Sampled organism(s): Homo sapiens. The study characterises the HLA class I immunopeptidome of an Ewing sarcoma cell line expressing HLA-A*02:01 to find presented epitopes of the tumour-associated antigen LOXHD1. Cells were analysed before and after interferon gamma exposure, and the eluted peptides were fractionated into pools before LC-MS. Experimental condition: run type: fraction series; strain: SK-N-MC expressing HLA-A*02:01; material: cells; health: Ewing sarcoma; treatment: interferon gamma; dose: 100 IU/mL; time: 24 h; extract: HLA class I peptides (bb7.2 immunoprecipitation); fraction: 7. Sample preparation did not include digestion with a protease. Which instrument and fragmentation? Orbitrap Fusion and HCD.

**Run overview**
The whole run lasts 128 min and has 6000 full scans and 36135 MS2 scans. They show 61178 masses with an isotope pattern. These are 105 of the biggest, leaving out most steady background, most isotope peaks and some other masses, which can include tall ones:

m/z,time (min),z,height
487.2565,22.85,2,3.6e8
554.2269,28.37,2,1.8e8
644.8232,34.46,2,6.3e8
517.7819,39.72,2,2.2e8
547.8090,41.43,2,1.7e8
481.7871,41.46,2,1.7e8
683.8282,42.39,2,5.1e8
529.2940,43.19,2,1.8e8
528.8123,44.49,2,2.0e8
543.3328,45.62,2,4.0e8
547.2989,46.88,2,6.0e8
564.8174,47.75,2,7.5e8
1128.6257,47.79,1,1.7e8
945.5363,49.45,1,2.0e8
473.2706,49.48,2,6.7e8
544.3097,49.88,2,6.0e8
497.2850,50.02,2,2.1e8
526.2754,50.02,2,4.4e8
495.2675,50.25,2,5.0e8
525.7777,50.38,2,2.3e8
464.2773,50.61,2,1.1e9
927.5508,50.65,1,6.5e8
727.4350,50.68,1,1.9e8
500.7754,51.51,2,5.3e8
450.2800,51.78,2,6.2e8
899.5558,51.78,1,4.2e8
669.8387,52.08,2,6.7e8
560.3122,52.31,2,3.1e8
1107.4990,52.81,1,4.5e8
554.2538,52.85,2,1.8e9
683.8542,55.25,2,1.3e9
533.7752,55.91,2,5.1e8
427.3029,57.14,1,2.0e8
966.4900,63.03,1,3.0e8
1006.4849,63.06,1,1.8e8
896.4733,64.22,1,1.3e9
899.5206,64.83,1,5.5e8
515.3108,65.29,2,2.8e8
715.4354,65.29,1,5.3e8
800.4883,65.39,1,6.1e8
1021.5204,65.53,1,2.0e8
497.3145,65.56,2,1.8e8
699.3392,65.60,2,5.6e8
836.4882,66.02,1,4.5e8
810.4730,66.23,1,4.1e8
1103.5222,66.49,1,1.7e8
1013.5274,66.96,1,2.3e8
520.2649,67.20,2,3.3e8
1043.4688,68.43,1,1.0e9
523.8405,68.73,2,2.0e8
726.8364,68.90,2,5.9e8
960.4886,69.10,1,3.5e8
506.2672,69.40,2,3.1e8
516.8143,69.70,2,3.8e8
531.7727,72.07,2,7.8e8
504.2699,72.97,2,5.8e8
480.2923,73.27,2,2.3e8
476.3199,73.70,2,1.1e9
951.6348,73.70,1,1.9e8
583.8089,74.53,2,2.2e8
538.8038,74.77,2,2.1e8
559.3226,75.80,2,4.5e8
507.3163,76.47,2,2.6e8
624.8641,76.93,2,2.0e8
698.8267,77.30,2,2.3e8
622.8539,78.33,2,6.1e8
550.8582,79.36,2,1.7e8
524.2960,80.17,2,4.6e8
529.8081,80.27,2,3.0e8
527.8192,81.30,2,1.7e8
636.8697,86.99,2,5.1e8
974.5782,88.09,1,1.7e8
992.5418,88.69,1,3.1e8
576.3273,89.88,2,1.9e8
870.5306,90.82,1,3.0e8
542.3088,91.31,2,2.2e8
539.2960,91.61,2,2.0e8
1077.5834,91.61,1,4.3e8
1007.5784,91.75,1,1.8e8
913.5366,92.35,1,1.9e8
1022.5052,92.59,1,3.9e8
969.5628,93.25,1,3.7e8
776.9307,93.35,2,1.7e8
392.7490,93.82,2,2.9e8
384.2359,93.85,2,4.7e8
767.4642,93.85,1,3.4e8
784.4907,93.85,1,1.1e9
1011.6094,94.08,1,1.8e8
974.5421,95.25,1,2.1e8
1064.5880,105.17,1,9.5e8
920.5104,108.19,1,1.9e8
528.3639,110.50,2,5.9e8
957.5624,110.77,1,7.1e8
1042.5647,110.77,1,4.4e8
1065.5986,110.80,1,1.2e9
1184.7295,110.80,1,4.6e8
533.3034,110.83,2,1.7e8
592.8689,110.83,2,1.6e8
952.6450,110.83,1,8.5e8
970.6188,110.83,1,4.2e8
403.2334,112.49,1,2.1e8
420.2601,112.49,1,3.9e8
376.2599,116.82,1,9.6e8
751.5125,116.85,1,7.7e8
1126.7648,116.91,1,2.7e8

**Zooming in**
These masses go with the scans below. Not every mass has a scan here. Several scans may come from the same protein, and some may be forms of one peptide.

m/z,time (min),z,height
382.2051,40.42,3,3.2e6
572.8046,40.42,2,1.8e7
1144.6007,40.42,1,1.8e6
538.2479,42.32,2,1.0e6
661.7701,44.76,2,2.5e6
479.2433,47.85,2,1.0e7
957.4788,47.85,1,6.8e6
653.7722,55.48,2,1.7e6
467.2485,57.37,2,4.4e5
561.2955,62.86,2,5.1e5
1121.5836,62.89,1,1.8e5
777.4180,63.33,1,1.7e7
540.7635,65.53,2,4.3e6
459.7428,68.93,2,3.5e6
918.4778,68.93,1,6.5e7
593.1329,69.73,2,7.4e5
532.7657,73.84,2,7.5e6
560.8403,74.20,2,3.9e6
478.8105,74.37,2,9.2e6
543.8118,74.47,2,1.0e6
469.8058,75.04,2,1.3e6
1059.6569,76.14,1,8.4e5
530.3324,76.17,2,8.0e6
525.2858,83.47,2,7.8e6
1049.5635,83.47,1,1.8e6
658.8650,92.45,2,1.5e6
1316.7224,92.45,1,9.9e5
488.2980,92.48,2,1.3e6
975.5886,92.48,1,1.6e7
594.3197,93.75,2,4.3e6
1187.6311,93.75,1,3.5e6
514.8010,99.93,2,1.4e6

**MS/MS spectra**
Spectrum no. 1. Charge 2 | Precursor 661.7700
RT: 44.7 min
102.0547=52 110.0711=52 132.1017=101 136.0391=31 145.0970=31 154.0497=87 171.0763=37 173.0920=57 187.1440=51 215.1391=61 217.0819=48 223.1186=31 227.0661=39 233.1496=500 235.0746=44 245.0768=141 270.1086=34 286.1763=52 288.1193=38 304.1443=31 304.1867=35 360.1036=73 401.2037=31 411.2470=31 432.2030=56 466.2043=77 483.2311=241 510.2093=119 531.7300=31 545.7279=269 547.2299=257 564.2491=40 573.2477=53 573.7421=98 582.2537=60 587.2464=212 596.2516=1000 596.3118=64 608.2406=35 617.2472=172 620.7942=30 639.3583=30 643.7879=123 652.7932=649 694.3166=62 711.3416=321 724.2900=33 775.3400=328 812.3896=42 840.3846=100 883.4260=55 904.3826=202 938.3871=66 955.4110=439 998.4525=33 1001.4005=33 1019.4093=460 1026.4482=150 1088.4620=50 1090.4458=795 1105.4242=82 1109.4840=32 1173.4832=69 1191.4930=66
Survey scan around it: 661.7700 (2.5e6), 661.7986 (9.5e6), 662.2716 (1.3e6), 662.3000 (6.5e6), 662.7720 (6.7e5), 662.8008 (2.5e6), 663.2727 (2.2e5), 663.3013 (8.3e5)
Candidate: SM[Oxidation]DELNHDFQA
How sure: 80%
Source protein: Pumilio homolog 1 (PUM1, Q14671), if the peptide is right
Explained peaks: 955.4110 is y8-H2O; 617.2472 is b10 2+; 1105.4242 is b9; 110.0711 is imm H; 102.0547 is imm E; 1088.4620 is y9; 235.0746 is b2; 171.0763 is b2-CH4SO; 608.2406 is b10-H2O 2+

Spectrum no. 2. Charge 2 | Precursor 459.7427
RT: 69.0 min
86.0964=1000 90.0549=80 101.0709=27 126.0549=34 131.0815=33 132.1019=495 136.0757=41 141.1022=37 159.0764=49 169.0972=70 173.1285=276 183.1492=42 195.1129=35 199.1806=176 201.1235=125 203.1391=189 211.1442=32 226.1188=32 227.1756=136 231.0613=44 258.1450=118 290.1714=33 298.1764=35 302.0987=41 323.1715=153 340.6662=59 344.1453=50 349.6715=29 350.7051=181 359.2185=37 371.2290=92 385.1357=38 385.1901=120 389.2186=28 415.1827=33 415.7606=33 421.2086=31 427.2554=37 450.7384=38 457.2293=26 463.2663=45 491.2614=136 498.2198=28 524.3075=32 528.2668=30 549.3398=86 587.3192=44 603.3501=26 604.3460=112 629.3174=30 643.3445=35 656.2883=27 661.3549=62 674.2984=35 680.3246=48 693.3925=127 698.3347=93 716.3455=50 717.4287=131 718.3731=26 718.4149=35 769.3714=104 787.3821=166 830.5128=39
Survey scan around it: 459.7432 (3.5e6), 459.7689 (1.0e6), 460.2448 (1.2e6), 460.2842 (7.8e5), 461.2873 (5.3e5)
Candidate: ILDDATSAL
How sure: 99%
Source protein: Antigen peptide transporter 1 (TAP1, Q03518)
Explained peaks: 86.0964 is imm L/I; 132.1019 is y1; 203.1391 is y2; 199.1806 is a2; 787.3821 is b8; 227.1756 is b2; 769.3714 is b8-H2O; 698.3347 is b7-H2O; 716.3455 is b7; 344.1453 is internal-LDD; 159.0764 is internal-SA; 231.0613 is internal-DD; 302.0987 is internal-DDA; 450.7384 is p-H2O 2+; 674.2984 is y7-H2O; 131.0815 is internal-SA-CO; 290.1714 is y3; 415.1827 is internal-LDDA; 528.2668 is b5; 629.3174 is b6; 457.2293 is b4
Apparently also in the isolation window: SLSPIYPAA/2 at m/z 459.75, with 90.0549 is y1; 201.1235 is b2; 258.1450 is y3; 421.2086 is y4; 661.3549 is b6; 718.3731 is y7

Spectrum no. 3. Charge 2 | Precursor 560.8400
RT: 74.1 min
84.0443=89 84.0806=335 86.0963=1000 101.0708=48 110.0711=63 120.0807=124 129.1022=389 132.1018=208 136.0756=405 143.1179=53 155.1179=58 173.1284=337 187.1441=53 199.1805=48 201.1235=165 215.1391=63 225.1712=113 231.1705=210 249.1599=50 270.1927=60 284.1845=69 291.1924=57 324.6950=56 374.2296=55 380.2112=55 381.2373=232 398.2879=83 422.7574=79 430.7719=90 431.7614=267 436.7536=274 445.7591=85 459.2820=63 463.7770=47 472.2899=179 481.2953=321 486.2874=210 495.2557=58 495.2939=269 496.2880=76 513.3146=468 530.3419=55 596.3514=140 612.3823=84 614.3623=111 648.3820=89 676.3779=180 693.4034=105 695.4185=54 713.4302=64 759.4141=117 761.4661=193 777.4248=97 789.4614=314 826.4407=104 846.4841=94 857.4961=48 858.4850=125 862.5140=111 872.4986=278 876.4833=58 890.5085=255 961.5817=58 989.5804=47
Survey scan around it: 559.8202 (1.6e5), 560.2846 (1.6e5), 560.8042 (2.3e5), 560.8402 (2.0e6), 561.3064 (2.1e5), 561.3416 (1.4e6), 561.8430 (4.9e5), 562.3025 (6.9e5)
Candidate: RLKDYLTVL
How sure: 99%
Source protein: Ubiquitin carboxyl-terminal hydrolase 25 (USP25, Q9UHP3)
Explained peaks: 86.0963 is imm L/I; 513.3146 is b4; 136.0756 is imm Y; 173.1284 is internal-TV-CO; 84.0806 is imm K-NH3; 789.4614 is b6; 872.4986 is b7-H2O; 436.7536 is b7-H2O 2+; 495.2939 is b8 2+; 890.5085 is b7; 486.2874 is b8-H2O 2+; 231.1705 is y2; 132.1018 is y1; 761.4661 is a6; 676.3779 is b5; 201.1235 is internal-TV; 862.5140 is a7; 648.3820 is a5; 445.7591 is b7 2+; 398.2879 is b3; 496.2880 is b4-NH3; 215.1391 is internal-LT; 270.1927 is b2; 961.5817 is a8; 187.1441 is internal-LT-CO; 989.5804 is b8

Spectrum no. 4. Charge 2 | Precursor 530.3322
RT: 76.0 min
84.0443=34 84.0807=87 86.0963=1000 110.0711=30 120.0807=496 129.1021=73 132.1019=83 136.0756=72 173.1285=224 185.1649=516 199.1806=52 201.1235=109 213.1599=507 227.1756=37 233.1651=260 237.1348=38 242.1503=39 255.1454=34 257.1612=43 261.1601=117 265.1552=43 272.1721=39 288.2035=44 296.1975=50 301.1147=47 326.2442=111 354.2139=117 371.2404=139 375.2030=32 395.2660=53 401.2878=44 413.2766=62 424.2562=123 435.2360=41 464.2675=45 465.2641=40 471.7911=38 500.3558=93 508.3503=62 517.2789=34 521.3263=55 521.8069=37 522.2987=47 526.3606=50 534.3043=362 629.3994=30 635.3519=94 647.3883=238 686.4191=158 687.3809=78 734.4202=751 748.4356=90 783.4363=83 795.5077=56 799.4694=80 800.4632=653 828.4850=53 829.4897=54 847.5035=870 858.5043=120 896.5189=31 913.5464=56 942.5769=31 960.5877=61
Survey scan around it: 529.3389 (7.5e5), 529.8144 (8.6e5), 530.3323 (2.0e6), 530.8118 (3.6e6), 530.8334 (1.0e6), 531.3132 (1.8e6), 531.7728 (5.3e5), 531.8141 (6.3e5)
Candidate: VLLSIYPRV
How sure: 99%
Source protein: Antigen peptide transporter 1 (TAP1, Q03518)
Explained peaks: 86.0963 is imm L/I; 847.5035 is y7; 734.4202 is y6; 185.1649 is a2; 213.1599 is b2; 534.3043 is y4; 647.3883 is y5; 173.1285 is internal-LS-CO; 371.2404 is y3; 424.2562 is y7 2+; 354.2139 is y3-NH3; 326.2442 is b3; 201.1235 is internal-LS; 136.0756 is imm Y; 508.3503 is b5-H2O; 413.2766 is b4; 960.5877 is y8; 521.3263 is p-H2O 2+; 829.4897 is y7-H2O; 395.2660 is b4-H2O; 199.1806 is internal-LL-CO; 526.3606 is b5; 257.1612 is y2-NH3; 471.7911 is b8 2+; 227.1756 is internal-LL; 517.2789 is y4-NH3; 942.5769 is b8
Apparently also in the isolation window: FLNGEVIRL/2 at m/z 530.81, with 132.1019 is y1; 261.1601 is b2; 288.2035 is y2; 375.2030 is b3; 401.2878 is y3; 500.3558 is y4; 629.3994 is y5; 686.4191 is y6; 800.4632 is y7; 913.5464 is y8

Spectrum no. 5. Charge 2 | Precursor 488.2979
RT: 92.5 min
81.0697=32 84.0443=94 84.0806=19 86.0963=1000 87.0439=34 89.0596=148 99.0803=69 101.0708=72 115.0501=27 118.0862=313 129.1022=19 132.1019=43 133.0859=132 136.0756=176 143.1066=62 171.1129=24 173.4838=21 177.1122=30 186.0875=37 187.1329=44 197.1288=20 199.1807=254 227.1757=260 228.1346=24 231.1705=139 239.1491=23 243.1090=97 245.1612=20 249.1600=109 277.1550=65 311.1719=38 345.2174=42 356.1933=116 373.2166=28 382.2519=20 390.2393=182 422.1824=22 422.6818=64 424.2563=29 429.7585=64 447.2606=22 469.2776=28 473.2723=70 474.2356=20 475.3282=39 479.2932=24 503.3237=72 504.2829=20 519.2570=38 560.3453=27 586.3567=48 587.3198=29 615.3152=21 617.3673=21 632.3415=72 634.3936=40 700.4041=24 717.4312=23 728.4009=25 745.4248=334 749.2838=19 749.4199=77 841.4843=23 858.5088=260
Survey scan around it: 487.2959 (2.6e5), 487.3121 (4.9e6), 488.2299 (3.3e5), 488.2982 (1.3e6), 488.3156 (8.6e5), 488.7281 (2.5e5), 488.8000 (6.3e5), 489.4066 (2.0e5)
Candidate: ILYIGGQLV
How sure: 99%
Source protein: Antigen peptide transporter 1 (TAP1, Q03518)
Explained peaks: 86.0963 is imm L/I; 745.4248 is b7; 118.0862 is y1; 858.5088 is b8; 227.1757 is b2; 199.1807 is a2; 390.2393 is b3; 136.0756 is imm Y; 231.1705 is y2; 356.1933 is internal-IGGQ; 249.1600 is internal-LY-CO; 243.1090 is internal-GGQ; 84.0443 is imm Q-NH3; 749.4199 is y7; 101.0708 is imm Q; 503.3237 is b4; 473.2723 is y5; 277.1550 is internal-LY; 586.3567 is y6; 475.3282 is a4; 186.0875 is internal-GQ; 115.0501 is internal-GG; 560.3453 is b5; 728.4009 is b7-NH3; 228.1346 is internal-IGG; 171.1129 is internal-IG; 479.2932 is p-H2O 2+; 717.4312 is a7; 841.4843 is b8-NH3; 447.2606 is internal-LYIG; 617.3673 is b6

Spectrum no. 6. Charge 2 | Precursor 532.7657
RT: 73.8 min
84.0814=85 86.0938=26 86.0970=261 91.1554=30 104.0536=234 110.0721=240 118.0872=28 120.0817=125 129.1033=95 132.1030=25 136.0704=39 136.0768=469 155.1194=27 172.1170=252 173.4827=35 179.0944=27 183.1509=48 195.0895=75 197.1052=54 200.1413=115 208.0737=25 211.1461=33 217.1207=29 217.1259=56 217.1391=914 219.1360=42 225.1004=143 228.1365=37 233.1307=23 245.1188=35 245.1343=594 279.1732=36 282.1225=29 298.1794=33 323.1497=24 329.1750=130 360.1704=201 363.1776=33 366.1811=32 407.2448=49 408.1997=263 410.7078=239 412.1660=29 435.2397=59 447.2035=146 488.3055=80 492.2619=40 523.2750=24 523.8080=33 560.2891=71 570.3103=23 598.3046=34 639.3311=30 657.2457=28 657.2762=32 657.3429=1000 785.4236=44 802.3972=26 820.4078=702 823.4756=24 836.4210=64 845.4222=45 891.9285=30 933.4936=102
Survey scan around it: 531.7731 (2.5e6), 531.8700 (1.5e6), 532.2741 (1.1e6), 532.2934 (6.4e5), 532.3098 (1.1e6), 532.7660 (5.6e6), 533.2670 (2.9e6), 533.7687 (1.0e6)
Candidate: MLYPLSHGF
How sure: 99%
Source protein: UDP-N-acetylglucosamine--peptide N-acetylglucosaminyltransferase 110 kDa subunit (OGT, O15294)
Explained peaks: 657.3429 is y6; 217.1391 is a2; 820.4078 is y7; 245.1343 is b2; 136.0768 is imm Y; 408.1997 is b3; 86.0970 is imm L/I; 110.0721 is imm H; 410.7078 is y7 2+; 104.0536 is imm M; 360.1704 is y3; 447.2035 is y4; 225.1004 is internal-SH; 329.1750 is y6 2+; 120.0817 is imm F; 933.4936 is y8; 195.0895 is internal-HG; 560.2891 is y5; 435.2397 is internal-PLSH; 197.1052 is internal-SH-CO; 183.1509 is internal-PL-CO; 492.2619 is internal-PLSHG; 298.1794 is internal-PLS; 211.1461 is internal-PL; 639.3311 is y6-H2O; 282.1225 is internal-SHG; 802.3972 is y7-H2O

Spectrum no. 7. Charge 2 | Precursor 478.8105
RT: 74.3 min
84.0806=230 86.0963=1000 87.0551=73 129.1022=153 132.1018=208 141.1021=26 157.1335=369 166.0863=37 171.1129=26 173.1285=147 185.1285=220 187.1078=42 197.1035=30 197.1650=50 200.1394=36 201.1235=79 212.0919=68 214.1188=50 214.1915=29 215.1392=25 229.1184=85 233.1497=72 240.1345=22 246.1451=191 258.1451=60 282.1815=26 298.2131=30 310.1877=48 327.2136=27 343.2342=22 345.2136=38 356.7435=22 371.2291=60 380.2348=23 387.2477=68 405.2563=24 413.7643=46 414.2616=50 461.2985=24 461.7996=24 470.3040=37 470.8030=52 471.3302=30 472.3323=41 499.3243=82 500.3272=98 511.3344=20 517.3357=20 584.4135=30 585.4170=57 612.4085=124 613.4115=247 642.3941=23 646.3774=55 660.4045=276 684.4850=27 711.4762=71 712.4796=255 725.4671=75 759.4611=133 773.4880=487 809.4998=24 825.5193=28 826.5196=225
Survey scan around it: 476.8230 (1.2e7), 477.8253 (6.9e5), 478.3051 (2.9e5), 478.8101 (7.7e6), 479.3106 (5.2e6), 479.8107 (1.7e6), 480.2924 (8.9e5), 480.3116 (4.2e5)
Candidate: KISGLIVNI
How sure: 65%
Alternative assignments: KLKEIVNL (20%); KELKIVVQ (10%)
Source protein: High affinity cationic amino acid transporter 1 (SLC7A1, P30825), if the peptide is right
Explained peaks under the best match: 86.0963 is imm L/I; 84.0806 is imm K-NH3; 132.1018 is y1; 246.1451 is y2; 612.4085 is b6; 229.1184 is y2-NH3; 499.3243 is b5; 87.0551 is imm N; 711.4762 is b7; 371.2291 is internal-ISGL; 258.1451 is internal-ISG; 345.2136 is y3; 471.3302 is a5; 584.4135 is a6; 214.1915 is a2; 825.5193 is b8; 240.1345 is internal-ISG-H2O

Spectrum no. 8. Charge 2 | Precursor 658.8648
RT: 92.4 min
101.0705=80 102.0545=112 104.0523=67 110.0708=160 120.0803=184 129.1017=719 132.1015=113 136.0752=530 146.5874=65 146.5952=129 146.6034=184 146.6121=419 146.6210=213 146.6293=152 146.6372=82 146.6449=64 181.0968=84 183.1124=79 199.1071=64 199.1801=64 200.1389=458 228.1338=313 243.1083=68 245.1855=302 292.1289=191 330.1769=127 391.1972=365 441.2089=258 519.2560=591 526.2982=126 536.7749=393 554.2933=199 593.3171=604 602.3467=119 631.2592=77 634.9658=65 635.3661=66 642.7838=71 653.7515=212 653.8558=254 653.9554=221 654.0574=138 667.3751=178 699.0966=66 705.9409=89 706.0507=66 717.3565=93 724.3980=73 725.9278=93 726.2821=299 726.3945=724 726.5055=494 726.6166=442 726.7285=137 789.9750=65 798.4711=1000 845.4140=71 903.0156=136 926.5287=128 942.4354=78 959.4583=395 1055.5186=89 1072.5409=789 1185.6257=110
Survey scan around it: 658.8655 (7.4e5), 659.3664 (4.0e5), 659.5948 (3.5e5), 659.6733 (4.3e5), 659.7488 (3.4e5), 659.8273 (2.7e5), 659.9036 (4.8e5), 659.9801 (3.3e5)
Candidate: NLYQPTGGQLLL
How sure: 99%
Source protein: Antigen peptide transporter 1 (TAP1, Q03518)
Explained peaks: 798.4711 is y8; 1072.5409 is b10; 519.2560 is b4; 136.0752 is imm Y; 200.1389 is a2; 959.4583 is b9; 391.1972 is b3; 228.1338 is b2; 245.1855 is y2; 441.2089 is internal-PTGGQ; 554.2933 is internal-PTGGQL; 926.5287 is y9; 132.1015 is y1; 1185.6257 is b11; 717.3565 is b6; 1055.5186 is b10-NH3; 101.0705 is imm Q; 942.4354 is b9-NH3; 243.1083 is internal-GGQ

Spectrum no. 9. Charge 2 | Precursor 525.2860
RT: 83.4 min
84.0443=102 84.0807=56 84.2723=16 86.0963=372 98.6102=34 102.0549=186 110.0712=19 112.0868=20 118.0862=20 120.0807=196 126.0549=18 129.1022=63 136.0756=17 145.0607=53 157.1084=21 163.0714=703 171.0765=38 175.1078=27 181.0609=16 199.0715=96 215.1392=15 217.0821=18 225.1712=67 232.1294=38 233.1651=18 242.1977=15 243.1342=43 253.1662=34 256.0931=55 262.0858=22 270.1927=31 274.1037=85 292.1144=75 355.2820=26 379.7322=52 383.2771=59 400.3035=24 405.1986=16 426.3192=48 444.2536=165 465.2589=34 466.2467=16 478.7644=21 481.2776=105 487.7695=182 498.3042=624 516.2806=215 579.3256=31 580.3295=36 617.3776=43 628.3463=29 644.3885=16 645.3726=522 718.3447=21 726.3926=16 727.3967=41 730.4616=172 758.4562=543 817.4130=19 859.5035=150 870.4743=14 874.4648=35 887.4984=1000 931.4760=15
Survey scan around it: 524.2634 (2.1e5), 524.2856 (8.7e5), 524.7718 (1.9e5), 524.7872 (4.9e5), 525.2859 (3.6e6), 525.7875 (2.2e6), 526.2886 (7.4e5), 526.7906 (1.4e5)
Candidate: RLIDFLESG
How sure: 99%
Source protein: Probable ATP-dependent RNA helicase DDX17 (DDX17, Q92841)
Explained peaks: 887.4984 is b7; 163.0714 is y2; 498.3042 is b4; 758.4562 is b6; 645.3726 is b5; 86.0963 is imm L/I; 516.2806 is p-H2O 2+; 120.0807 is imm F; 102.0549 is imm E; 487.7695 is b8 2+; 730.4616 is a6; 444.2536 is b7 2+; 859.5035 is a7; 481.2776 is b4-NH3; 84.0443 is imm E-H2O; 199.0715 is internal-ES-H2O; 274.1037 is y3-H2O; 292.1144 is y3; 383.2771 is b3; 145.0607 is y2-H2O; 379.7322 is b6 2+; 243.1342 is internal-LE; 617.3776 is a5; 253.1662 is b2-NH3; 270.1927 is b2; 628.3463 is b5-NH3; 355.2820 is a3; 478.7644 is b8-H2O 2+; 112.0868 is imm R-NH3; 217.0821 is internal-ES; 405.1986 is y4; 215.1392 is internal-LE-CO; 242.1977 is a2; 870.4743 is b7-NH3

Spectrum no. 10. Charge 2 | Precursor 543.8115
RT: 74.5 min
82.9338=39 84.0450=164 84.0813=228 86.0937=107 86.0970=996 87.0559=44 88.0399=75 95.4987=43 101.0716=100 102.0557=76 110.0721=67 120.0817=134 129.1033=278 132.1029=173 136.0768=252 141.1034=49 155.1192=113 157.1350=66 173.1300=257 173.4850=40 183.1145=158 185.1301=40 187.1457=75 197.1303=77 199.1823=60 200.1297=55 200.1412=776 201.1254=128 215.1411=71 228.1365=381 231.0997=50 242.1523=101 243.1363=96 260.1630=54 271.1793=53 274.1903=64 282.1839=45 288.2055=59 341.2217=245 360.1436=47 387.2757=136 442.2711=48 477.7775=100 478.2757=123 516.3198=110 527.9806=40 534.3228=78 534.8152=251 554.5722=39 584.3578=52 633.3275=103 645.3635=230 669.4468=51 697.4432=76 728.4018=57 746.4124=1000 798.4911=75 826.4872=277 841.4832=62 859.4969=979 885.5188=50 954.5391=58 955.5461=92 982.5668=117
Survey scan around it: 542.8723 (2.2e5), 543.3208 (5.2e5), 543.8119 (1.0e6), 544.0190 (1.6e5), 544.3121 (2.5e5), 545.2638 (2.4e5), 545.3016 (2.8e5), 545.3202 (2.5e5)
Candidate: NLLTEEVRL
How sure: 99%
Source protein: Platelet-derived growth factor C (PDGFC, Q9NRA1)
Explained peaks: 746.4124 is y6; 86.0970 is imm L/I; 859.4969 is y7; 200.1412 is a2; 228.1365 is b2; 534.8152 is p-H2O 2+; 341.2217 is b3; 645.3635 is y5; 132.1029 is y1; 84.0450 is imm E-H2O; 387.2757 is y3; 516.3198 is y4; 197.1303 is internal-LT-H2O; 102.0557 is imm E; 187.1457 is internal-LT-CO; 215.1411 is internal-LT; 841.4832 is y7-H2O; 288.2055 is y2; 728.4018 is y6-H2O; 271.1793 is y2-NH3; 231.0997 is internal-TE; 442.2711 is b4; 360.1436 is internal-TEE; 87.0559 is a1
Apparently also in the isolation window: SLIRNLEQL/2 at m/z 543.32, with 201.1254 is b2; 260.1630 is y2; 584.3578 is b5; 697.4432 is b6; 826.4872 is b7; 885.5188 is y7

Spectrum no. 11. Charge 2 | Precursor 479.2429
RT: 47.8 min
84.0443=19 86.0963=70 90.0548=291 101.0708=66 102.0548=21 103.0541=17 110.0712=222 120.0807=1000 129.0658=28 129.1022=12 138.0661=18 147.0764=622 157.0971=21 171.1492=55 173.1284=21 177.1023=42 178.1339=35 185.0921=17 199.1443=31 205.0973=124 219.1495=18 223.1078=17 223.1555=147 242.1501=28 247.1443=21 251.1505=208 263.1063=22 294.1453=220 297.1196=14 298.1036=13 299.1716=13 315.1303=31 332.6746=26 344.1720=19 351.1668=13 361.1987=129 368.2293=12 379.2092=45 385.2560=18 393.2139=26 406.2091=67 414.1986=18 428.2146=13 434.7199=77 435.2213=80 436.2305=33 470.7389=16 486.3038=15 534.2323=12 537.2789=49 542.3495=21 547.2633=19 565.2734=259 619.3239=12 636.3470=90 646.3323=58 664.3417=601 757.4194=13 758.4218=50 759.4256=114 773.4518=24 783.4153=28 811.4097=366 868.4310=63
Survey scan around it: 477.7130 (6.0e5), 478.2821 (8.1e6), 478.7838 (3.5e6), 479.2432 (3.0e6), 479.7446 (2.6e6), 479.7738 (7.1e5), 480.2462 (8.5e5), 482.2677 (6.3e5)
Candidate: HLQGEVFGA
How sure: 99%
Source protein: Antigen peptide transporter 1 (TAP1, Q03518)
Explained peaks: 120.0807 is imm F; 147.0764 is y2; 664.3417 is b6; 811.4097 is b7; 90.0548 is y1; 565.2734 is b5; 110.0712 is imm H; 294.1453 is y3; 251.1505 is b2; 223.1555 is a2; 361.1987 is b3-H2O; 205.0973 is internal-FG; 636.3470 is a6; 435.2213 is b8 2+ isotope; 434.7199 is b8 2+; 86.0963 is imm L/I; 406.2091 is b7 2+; 101.0708 is imm Q; 868.4310 is b8; 646.3323 is b6-H2O; 537.2789 is a5; 379.2092 is b3; 177.1023 is internal-FG-CO; 436.2305 is b4; 315.1303 is internal-QGE; 242.1501 is internal-LQ; 129.0658 is y2-H2O; 783.4153 is a7; 393.2139 is y4; 332.6746 is b6 2+; 247.1443 is internal-VF; 102.0548 is imm E; 547.2633 is b5-H2O; 84.0443 is imm E-H2O; 219.1495 is internal-VF-CO; 414.1986 is internal-QGEV; 297.1196 is internal-QGE-H2O; 428.2146 is internal-LQGE; 299.1716 is internal-LQG

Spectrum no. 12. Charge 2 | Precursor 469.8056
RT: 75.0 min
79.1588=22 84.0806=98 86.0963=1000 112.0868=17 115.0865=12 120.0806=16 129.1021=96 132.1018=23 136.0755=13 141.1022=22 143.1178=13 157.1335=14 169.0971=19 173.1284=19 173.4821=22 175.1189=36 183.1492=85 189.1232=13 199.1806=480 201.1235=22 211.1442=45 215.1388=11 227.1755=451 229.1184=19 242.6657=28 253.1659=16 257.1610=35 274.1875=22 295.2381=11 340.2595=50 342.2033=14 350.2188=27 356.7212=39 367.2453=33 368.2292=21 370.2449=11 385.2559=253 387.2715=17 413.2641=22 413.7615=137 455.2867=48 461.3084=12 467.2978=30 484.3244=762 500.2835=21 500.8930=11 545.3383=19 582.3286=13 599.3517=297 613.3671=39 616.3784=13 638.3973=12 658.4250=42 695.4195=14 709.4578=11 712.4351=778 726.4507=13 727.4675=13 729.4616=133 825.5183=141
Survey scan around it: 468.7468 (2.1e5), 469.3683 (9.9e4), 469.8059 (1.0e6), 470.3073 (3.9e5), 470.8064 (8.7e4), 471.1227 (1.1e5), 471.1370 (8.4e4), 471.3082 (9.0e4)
Candidate: ILIDPIRV
How sure: 95%
Source protein: ATP-dependent RNA helicase DDX42 (DDX42, Q86XP3)
Explained peaks: 86.0963 is imm L/I; 712.4351 is y6; 484.3244 is y4; 199.1806 is a2; 227.1755 is b2; 599.3517 is y5; 825.5183 is y7; 183.1492 is internal-PI-CO; 340.2595 is b3; 455.2867 is b4; 211.1442 is internal-PI; 356.7212 is y6 2+; 257.1610 is y2-NH3; 367.2453 is internal-PIR; 467.2978 is y4-NH3; 242.6657 is y4 2+; 413.2641 is y7 2+; 201.1235 is internal-ID-CO; 274.1875 is y2; 229.1184 is internal-ID; 112.0868 is imm R-NH3; 387.2715 is y3; 342.2033 is internal-LID; 582.3286 is y5-NH3; 370.2449 is y3-NH3

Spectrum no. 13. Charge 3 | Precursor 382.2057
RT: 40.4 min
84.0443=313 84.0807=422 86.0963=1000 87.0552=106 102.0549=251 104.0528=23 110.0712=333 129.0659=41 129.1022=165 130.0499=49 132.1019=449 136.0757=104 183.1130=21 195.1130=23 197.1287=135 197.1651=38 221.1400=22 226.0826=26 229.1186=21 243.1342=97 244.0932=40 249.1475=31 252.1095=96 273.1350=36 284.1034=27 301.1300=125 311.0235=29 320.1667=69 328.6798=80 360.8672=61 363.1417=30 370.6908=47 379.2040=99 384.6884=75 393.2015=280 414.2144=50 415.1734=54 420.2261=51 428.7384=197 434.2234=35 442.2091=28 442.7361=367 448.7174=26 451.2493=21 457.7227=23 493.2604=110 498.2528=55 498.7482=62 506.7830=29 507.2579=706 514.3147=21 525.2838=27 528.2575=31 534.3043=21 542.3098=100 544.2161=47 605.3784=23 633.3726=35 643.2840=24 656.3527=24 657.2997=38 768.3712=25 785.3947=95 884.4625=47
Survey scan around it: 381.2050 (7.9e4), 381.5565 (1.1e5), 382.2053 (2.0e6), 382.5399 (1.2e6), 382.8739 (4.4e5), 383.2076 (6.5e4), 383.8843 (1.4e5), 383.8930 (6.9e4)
Candidate: KLYHNEVEI
How sure: 99%
Source protein: Structural maintenance of chromosomes protein 1A (SMC1A, Q14683)
Explained peaks: 86.0963 is imm L/I; 507.2579 is b8 2+; 132.1019 is y1; 84.0807 is imm K-NH3; 442.7361 is b7 2+; 110.0712 is imm H; 84.0443 is imm E-H2O; 393.2015 is b6 2+; 102.0549 is imm E; 301.1300 is internal-YH; 87.0552 is imm N; 136.0757 is imm Y; 542.3098 is b4; 243.1342 is y2-H2O; 252.1095 is internal-HN; 785.3947 is b6; 328.6798 is b5 2+; 384.6884 is b6-NH3 2+; 320.1667 is b5-NH3 2+; 498.7482 is b8-NH3 2+; 498.2528 is b8-H2O 2+; 415.1734 is internal-YHN; 414.2144 is internal-LYH; 884.4625 is b7; 544.2161 is internal-YHNE; 244.0932 is internal-NE; 273.1350 is internal-YH-CO; 434.2234 is b7-NH3 2+; 528.2575 is internal-LYHN; 525.2838 is b4-NH3; 226.0826 is internal-NE-H2O; 768.3712 is b6-NH3; 656.3527 is b5; 514.3147 is a4; 229.1186 is internal-EV

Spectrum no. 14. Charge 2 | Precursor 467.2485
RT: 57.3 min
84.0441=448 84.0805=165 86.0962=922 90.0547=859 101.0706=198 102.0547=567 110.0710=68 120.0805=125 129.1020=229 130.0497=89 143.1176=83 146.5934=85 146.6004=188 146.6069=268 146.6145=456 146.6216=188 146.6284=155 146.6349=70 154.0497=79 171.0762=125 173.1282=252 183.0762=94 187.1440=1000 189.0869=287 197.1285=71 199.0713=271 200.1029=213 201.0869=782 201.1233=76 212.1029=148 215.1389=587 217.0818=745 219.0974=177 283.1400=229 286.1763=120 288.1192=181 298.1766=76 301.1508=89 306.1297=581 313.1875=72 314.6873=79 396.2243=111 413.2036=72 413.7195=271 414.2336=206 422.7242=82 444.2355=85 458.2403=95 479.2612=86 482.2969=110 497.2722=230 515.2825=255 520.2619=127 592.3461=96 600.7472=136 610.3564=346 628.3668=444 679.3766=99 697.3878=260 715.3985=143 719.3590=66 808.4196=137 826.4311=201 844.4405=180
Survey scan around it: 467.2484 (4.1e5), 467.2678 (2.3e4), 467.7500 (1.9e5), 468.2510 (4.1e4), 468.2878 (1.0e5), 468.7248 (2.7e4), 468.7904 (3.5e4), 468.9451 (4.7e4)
Candidate: TLAQTISEA
How sure: 99%
Source protein: Protein deacetylase HDAC6 (HDAC6, Q9UBN7)
Explained peaks: 187.1440 is a2; 86.0962 is imm L/I; 90.0547 is y1; 201.0869 is y2-H2O; 217.0818 is internal-SE; 215.1389 is b2; 306.1297 is y3; 102.0547 is imm E; 84.0441 is imm E-H2O; 628.3668 is b6; 610.3564 is b6-H2O; 189.0869 is internal-SE-CO; 199.0713 is internal-SE-H2O; 697.3878 is b7-H2O; 515.2825 is b5; 173.1282 is internal-IS-CO; 497.2722 is b5-H2O; 283.1400 is internal-AQT-H2O; 200.1029 is internal-AQ; 414.2336 is b4; 826.4311 is b8-H2O; 101.0706 is imm Q; 288.1192 is y3-H2O; 844.4405 is b8; 219.0974 is y2; 715.3985 is b7; 520.2619 is y5; 286.1763 is b3; 396.2243 is b4-H2O; 458.2403 is p-H2O 2+; 301.1508 is internal-AQT; 201.1233 is internal-IS; 313.1875 is internal-LAQ; 197.1285 is b2-H2O; 719.3590 is y7

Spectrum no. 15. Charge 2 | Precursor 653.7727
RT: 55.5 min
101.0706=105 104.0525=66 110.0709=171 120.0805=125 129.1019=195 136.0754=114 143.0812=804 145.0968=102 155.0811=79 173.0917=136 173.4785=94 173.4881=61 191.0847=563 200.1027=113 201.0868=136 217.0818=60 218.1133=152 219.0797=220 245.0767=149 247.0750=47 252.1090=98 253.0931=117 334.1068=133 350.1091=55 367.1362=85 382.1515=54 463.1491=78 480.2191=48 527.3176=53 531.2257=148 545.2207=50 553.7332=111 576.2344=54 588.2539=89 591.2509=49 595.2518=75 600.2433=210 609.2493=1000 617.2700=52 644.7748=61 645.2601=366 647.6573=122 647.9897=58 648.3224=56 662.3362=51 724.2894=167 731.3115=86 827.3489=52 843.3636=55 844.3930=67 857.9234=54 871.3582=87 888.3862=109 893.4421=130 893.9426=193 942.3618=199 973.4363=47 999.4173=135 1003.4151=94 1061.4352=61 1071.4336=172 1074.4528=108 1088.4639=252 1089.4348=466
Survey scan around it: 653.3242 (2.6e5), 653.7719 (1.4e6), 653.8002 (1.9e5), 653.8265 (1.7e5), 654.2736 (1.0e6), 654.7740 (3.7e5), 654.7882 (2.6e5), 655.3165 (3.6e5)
Candidate: SMDELNHDFQA
How sure: 99%
Source protein: Pumilio homolog 1 (PUM1, Q14671)
Explained peaks: 609.2493 is b10 2+; 191.0847 is a2; 1089.4348 is b9; 645.2601 is p-NH3 2+; 1088.4639 is y9; 219.0797 is b2; 600.2433 is y5-NH3; 942.3618 is b8; 110.0709 is imm H; 218.1133 is y2; 245.0767 is internal-DE; 201.0868 is y2-NH3; 334.1068 is b3; 120.0805 is imm F; 253.0931 is internal-HD; 200.1027 is y2-H2O; 101.0706 is imm Q; 252.1090 is internal-NH; 731.3115 is y6; 367.1362 is internal-NHD; 463.1491 is b4; 844.3930 is y7; 104.0525 is imm M; 1061.4352 is a9; 217.0818 is internal-DE-CO; 576.2344 is b5; 617.2700 is y5; 545.2207 is b9 2+; 480.2191 is internal-LNHD; 973.4363 is y8; 247.0750 is internal-MD

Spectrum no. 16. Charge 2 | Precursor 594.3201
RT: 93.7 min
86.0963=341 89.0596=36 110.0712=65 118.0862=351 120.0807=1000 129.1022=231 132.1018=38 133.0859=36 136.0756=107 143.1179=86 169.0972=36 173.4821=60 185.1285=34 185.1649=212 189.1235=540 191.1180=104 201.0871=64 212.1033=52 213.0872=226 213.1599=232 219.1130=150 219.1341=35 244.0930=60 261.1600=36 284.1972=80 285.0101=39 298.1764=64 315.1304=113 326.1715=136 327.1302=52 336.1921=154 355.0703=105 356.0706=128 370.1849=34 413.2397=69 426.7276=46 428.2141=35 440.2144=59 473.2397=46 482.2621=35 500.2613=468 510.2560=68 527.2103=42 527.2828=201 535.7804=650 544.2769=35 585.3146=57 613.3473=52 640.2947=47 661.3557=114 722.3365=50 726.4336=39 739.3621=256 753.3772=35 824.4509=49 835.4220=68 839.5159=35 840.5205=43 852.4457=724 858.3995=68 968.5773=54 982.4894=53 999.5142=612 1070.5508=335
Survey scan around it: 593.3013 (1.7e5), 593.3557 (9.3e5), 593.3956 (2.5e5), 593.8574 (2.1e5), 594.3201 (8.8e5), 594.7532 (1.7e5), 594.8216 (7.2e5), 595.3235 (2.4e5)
Candidate: VLAENPDIFAV
How sure: 99%
Source protein: High affinity cationic amino acid transporter 1 (SLC7A1, P30825)
Explained peaks: 120.0807 is imm F; 852.4457 is b8; 999.5142 is b9; 189.1235 is y2; 118.0862 is y1; 86.0963 is imm L/I; 1070.5508 is b10; 739.3621 is b7; 213.1599 is b2; 213.0872 is internal-PD; 185.1649 is a2; 527.2828 is b5; 336.1921 is y3; 219.1130 is internal-FA; 326.1715 is internal-PDI; 661.3557 is y6; 315.1304 is internal-AEN; 191.1180 is internal-FA-CO; 284.1972 is b3; 413.2397 is b4; 835.4220 is b8-NH3; 510.2560 is b5-NH3; 201.0871 is internal-AE; 244.0930 is internal-EN; 440.2144 is internal-NPDI; 585.3146 is p-H2O 2+; 982.4894 is b9-NH3; 327.1302 is internal-NPD; 212.1033 is internal-NP; 722.3365 is b7-NH3; 824.4509 is a8; 473.2397 is internal-PDIF; 261.1600 is internal-IF; 428.2141 is internal-LAEN; 544.2769 is internal-PDIFA; 185.1285 is internal-LA

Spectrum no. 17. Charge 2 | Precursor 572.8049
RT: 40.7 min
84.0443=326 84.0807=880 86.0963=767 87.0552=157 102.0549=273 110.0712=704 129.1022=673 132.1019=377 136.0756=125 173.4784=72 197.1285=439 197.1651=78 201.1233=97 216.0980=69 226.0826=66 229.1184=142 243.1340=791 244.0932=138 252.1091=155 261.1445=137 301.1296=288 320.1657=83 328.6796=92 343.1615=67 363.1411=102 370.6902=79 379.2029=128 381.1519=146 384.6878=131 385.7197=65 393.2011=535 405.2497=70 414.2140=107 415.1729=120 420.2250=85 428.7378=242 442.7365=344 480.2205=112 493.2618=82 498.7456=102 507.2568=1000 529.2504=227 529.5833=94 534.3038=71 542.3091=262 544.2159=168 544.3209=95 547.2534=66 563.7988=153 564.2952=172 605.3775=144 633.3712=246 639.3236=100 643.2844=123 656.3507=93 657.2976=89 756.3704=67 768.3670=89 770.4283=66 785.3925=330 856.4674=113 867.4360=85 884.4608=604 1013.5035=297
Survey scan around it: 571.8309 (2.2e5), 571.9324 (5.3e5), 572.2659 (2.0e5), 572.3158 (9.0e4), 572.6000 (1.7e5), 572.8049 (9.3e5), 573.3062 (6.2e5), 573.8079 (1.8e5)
Same neutral mass as scan 13, at another charge and at about the same time. The peaks in common include scan 13's b5, b5 2+, b6, b6 2+, b7, b7 2+, b8 2+ and y1.
Candidate: KLYHNEVEI
How sure: 99%
Source protein: Structural maintenance of chromosomes protein 1A (SMC1A, Q14683)
Explained peaks: 507.2568 is b8 2+; 84.0807 is imm K-NH3; 243.1340 is y2-H2O; 86.0963 is imm L/I; 110.0712 is imm H; 884.4608 is b7; 393.2011 is b6 2+; 132.1019 is y1; 442.7365 is b7 2+; 785.3925 is b6; 84.0443 is imm E-H2O; 1013.5035 is b8; 301.1296 is internal-YH; 102.0549 is imm E; 542.3091 is b4; 564.2952 is p-NH3 2+; 544.2159 is internal-YHNE; 87.0552 is imm N; 252.1091 is internal-HN; 563.7988 is p-H2O 2+; 381.1519 is internal-HNE; 229.1184 is internal-EV; 244.0932 is internal-NE; 261.1445 is y2; 384.6878 is b6-NH3 2+; 136.0756 is imm Y; 415.1729 is internal-YHN; 856.4674 is a7; 480.2205 is internal-HNEV; 414.2140 is internal-LYH; 363.1411 is internal-HNE-H2O; 498.7456 is b8-NH3 2+; 639.3236 is b5-NH3; 201.1233 is internal-EV-CO; 656.3507 is b5; 328.6796 is b5 2+; 768.3670 is b6-NH3; 867.4360 is b7-NH3; 320.1657 is b5-NH3 2+; 405.2497 is b3; 216.0980 is internal-NE-CO; 343.1615 is internal-NEV; 226.0826 is internal-NE-H2O

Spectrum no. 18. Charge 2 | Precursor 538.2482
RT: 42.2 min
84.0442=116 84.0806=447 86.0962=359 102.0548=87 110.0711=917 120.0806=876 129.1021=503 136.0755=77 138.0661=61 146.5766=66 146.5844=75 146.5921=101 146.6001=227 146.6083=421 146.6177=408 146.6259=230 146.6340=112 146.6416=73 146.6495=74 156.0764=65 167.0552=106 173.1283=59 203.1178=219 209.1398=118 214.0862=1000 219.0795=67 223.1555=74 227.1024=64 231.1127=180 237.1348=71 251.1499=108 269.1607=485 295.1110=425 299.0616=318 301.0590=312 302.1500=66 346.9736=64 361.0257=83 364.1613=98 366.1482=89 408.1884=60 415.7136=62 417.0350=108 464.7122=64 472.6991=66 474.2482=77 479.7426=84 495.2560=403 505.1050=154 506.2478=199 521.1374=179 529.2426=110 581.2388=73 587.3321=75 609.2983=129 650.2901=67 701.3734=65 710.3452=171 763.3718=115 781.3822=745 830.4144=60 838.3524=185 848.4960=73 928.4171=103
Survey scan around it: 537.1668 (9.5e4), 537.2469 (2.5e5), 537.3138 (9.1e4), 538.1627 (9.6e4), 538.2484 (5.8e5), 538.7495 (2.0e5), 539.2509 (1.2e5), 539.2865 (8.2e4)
Candidate: FM[Oxidation]ATNPEHL
How sure: 99%
Source protein: ER degradation-enhancing alpha-mannosidase-like protein 3 (EDEM3, Q9BZQ6)
Explained peaks: 110.0711 is imm H; 120.0806 is imm F; 781.3822 is y7; 269.1607 is y2; 295.1110 is b2; 495.2560 is y4; 86.0962 is imm L/I; 506.2478 is p-CH4SO 2+; 231.1127 is b2-CH4SO; 710.3452 is y6; 609.2983 is y5; 84.0442 is imm E-H2O; 763.3718 is y7-H2O; 529.2426 is p-H2O 2+; 251.1499 is y2-H2O; 928.4171 is y8; 364.1613 is internal-PEH; 366.1482 is b3; 102.0548 is imm E; 581.2388 is b5; 219.0795 is internal-M[Oxidation]A; 472.6991 is b8 2+; 302.1500 is b3-CH4SO; 464.7122 is y8 2+; 227.1024 is internal-PE

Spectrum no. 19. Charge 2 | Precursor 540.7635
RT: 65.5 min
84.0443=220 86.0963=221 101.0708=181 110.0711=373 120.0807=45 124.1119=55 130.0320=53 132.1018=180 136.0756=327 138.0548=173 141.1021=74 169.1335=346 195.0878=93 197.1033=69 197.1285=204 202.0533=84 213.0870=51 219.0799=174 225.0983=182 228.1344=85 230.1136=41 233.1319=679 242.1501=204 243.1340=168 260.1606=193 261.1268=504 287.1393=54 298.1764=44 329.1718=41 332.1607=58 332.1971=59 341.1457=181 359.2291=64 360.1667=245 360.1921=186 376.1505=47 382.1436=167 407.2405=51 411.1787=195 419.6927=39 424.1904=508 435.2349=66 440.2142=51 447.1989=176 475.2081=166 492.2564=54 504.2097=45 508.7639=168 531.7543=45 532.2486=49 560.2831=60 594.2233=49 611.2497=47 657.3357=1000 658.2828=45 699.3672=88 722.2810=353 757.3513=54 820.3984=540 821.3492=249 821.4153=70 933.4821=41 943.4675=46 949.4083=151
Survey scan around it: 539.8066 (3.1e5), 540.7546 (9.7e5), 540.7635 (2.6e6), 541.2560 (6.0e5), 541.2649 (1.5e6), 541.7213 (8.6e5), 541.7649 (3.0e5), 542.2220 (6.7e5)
Against scan 6, this peptide measures about 16.00 Da heavier. The peaks in common include scan 6's y3, y4, y5, y6, y6 2+, y7 and y8. Moved by the same mass: scan 6's b2 to 261.1268, b3 to 424.1904.
Candidate: M[Oxidation]LYPLSHGF
How sure: 99%
Source protein: UDP-N-acetylglucosamine--peptide N-acetylglucosaminyltransferase 110 kDa subunit (OGT, O15294)
Explained peaks: 657.3357 is y6; 233.1319 is a2; 820.3984 is y7; 424.1904 is b3; 261.1268 is b2; 110.0711 is imm H; 136.0756 is imm Y; 360.1667 is y3; 86.0963 is imm L/I; 197.1285 is b2-CH4SO; 360.1921 is b3-CH4SO; 225.0983 is internal-SH; 447.1989 is y4; 508.7639 is p-CH4SO 2+; 195.0878 is internal-HG; 197.1033 is internal-SH-CO; 435.2349 is internal-PLSH; 560.2831 is y5; 492.2564 is internal-PLSHG; 532.2486 is p-NH3 2+; 120.0807 is imm F; 531.7543 is p-H2O 2+; 298.1764 is internal-PLS; 933.4821 is y8; 329.1718 is y6 2+
Apparently also in the isolation window: AM[Oxidation]YPDQVQL/2 at m/z 540.76, with 132.1018 is y1; 219.0799 is b2; 260.1606 is y2; 359.2291 is y3; 382.1436 is b3; 594.2233 is b5; 699.3672 is y6; 722.2810 is b6; 821.3492 is b7; 949.4083 is b8

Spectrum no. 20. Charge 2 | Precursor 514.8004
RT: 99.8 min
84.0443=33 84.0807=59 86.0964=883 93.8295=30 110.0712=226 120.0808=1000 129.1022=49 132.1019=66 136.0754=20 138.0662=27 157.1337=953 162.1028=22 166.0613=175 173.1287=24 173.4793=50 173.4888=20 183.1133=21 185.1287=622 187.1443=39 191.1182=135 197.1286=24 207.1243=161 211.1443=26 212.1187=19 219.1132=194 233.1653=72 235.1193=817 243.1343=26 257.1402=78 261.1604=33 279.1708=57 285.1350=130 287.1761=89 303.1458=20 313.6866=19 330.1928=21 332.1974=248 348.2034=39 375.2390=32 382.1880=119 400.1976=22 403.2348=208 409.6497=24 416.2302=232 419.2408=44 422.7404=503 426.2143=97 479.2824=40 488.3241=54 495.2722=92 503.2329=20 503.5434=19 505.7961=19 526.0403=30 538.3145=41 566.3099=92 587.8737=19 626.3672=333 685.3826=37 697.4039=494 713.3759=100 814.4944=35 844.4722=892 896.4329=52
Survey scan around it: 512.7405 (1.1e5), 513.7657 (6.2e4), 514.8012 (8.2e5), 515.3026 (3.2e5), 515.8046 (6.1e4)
Candidate: ALFALPHFI
How sure: 99%
Source protein: Solute carrier organic anion transporter family member 5A1 (SLCO5A1, Q9H2Y9)
Explained peaks: 120.0808 is imm F; 157.1337 is a2; 844.4722 is y7; 86.0964 is imm L/I; 235.1193 is internal-PH; 185.1287 is b2; 422.7404 is y7 2+; 697.4039 is y6; 626.3672 is y5; 332.1974 is b3; 416.2302 is y3; 110.0712 is imm H; 403.2348 is b4; 219.1132 is internal-FA; 207.1243 is internal-PH-CO; 191.1182 is internal-FA-CO; 285.1350 is internal-HF; 382.1880 is internal-PHF; 495.2722 is y4-H2O; 257.1402 is internal-HF-CO; 132.1019 is y1; 279.1708 is y2; 419.2408 is internal-ALPH; 479.2824 is y8 2+; 348.2034 is internal-LPH; 261.1604 is y2-H2O; 375.2390 is a4; 211.1443 is internal-LP; 313.6866 is y5 2+; 505.7961 is p-H2O 2+

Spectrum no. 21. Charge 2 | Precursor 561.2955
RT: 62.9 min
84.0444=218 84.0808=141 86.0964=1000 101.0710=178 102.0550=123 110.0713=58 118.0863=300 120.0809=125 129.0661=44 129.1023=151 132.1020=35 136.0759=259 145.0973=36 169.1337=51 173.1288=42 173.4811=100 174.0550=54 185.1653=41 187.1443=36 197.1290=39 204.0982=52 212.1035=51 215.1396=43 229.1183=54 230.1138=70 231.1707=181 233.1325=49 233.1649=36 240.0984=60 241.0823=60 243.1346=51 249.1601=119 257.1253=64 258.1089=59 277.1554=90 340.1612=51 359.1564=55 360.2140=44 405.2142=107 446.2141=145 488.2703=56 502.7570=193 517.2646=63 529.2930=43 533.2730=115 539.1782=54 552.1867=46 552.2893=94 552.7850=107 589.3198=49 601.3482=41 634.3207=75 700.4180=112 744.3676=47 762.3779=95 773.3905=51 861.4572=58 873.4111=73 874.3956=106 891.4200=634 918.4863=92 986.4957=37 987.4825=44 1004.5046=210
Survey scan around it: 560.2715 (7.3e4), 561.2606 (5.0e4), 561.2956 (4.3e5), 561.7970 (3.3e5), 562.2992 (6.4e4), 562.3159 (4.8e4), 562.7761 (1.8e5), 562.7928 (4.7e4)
Candidate: YLQQTQELV
How sure: 99%
Source protein: Cyclin-T2 (CCNT2, O60583)
Explained peaks: 86.0964 is imm L/I; 891.4200 is b7; 118.0863 is y1; 136.0759 is imm Y; 84.0444 is imm E-H2O; 1004.5046 is b8; 231.1707 is y2; 101.0710 is imm Q; 102.0550 is imm E; 249.1601 is a2; 533.2730 is b4; 405.2142 is b3; 552.7850 is p-NH3 2+; 874.3956 is b7-NH3; 762.3779 is b6; 552.2893 is p-H2O 2+; 277.1554 is b2; 634.3207 is b5; 873.4111 is b7-H2O; 230.1138 is internal-QT; 257.1253 is internal-QQ; 240.0984 is internal-QE-H2O; 258.1089 is internal-QE; 488.2703 is y4; 359.1564 is internal-TQE; 243.1346 is internal-EL; 212.1035 is internal-QT-H2O; 589.3198 is y5; 744.3676 is b6-H2O; 360.2140 is y3; 987.4825 is b8-NH3; 215.1396 is internal-EL-CO; 986.4957 is b8-H2O

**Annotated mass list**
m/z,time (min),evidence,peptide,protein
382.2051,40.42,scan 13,KLYHNEVEI,SMC1A
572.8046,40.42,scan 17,KLYHNEVEI,SMC1A
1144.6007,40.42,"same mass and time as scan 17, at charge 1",KLYHNEVEI,SMC1A
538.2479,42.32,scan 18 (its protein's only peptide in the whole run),FM[Oxidation]ATNPEHL,EDEM3 (rests on one peptide)
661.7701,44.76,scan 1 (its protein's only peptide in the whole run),SM[Oxidation]DELNHDFQA (uncertain),"PUM1, if the peptide is right (rests on one peptide)"
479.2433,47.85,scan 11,HLQGEVFGA,TAP1
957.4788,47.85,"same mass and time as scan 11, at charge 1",HLQGEVFGA,TAP1
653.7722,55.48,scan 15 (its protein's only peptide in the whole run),SMDELNHDFQA,PUM1 (rests on one peptide)
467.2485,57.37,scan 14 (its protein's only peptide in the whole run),TLAQTISEA,HDAC6 (rests on one peptide)
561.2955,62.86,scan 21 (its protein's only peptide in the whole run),YLQQTQELV,CCNT2 (rests on one peptide)
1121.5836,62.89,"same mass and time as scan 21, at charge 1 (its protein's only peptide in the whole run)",YLQQTQELV,CCNT2 (rests on one peptide)
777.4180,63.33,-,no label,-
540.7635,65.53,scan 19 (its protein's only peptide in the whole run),M[Oxidation]LYPLSHGF,OGT (rests on one peptide)
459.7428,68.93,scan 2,ILDDATSAL,TAP1
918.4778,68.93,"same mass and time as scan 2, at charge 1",ILDDATSAL,TAP1
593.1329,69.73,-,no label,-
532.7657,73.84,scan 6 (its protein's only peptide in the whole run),MLYPLSHGF,OGT (rests on one peptide)
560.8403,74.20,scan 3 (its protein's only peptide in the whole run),RLKDYLTVL,USP25 (rests on one peptide)
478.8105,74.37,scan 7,KISGLIVNI (uncertain),"SLC7A1, if the peptide is right"
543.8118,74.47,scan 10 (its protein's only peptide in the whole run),NLLTEEVRL,PDGFC (rests on one peptide)
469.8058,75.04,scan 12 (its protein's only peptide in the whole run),ILIDPIRV,DDX42 (rests on one peptide)
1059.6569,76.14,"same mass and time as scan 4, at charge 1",VLLSIYPRV,TAP1
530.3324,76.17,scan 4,VLLSIYPRV,TAP1
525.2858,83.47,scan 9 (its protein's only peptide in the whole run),RLIDFLESG,DDX17 (rests on one peptide)
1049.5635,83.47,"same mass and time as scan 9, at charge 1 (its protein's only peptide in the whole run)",RLIDFLESG,DDX17 (rests on one peptide)
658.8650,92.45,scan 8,NLYQPTGGQLLL,TAP1
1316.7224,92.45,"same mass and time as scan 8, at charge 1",NLYQPTGGQLLL,TAP1
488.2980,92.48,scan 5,ILYIGGQLV,TAP1
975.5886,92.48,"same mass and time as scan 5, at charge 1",ILYIGGQLV,TAP1
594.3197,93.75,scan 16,VLAENPDIFAV,SLC7A1
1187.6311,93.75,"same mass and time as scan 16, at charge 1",VLAENPDIFAV,SLC7A1
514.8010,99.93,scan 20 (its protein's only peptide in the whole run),ALFALPHFI,SLCO5A1 (rests on one peptide)

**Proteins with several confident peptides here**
- Scans 2, 4, 5, 8 and 11: 5 peptides of Antigen peptide transporter 1 (TAP1, Q03518). These scans cover residues 259-267, 426-434, 460-468, 553-564 and 665-673 of its 748 residues.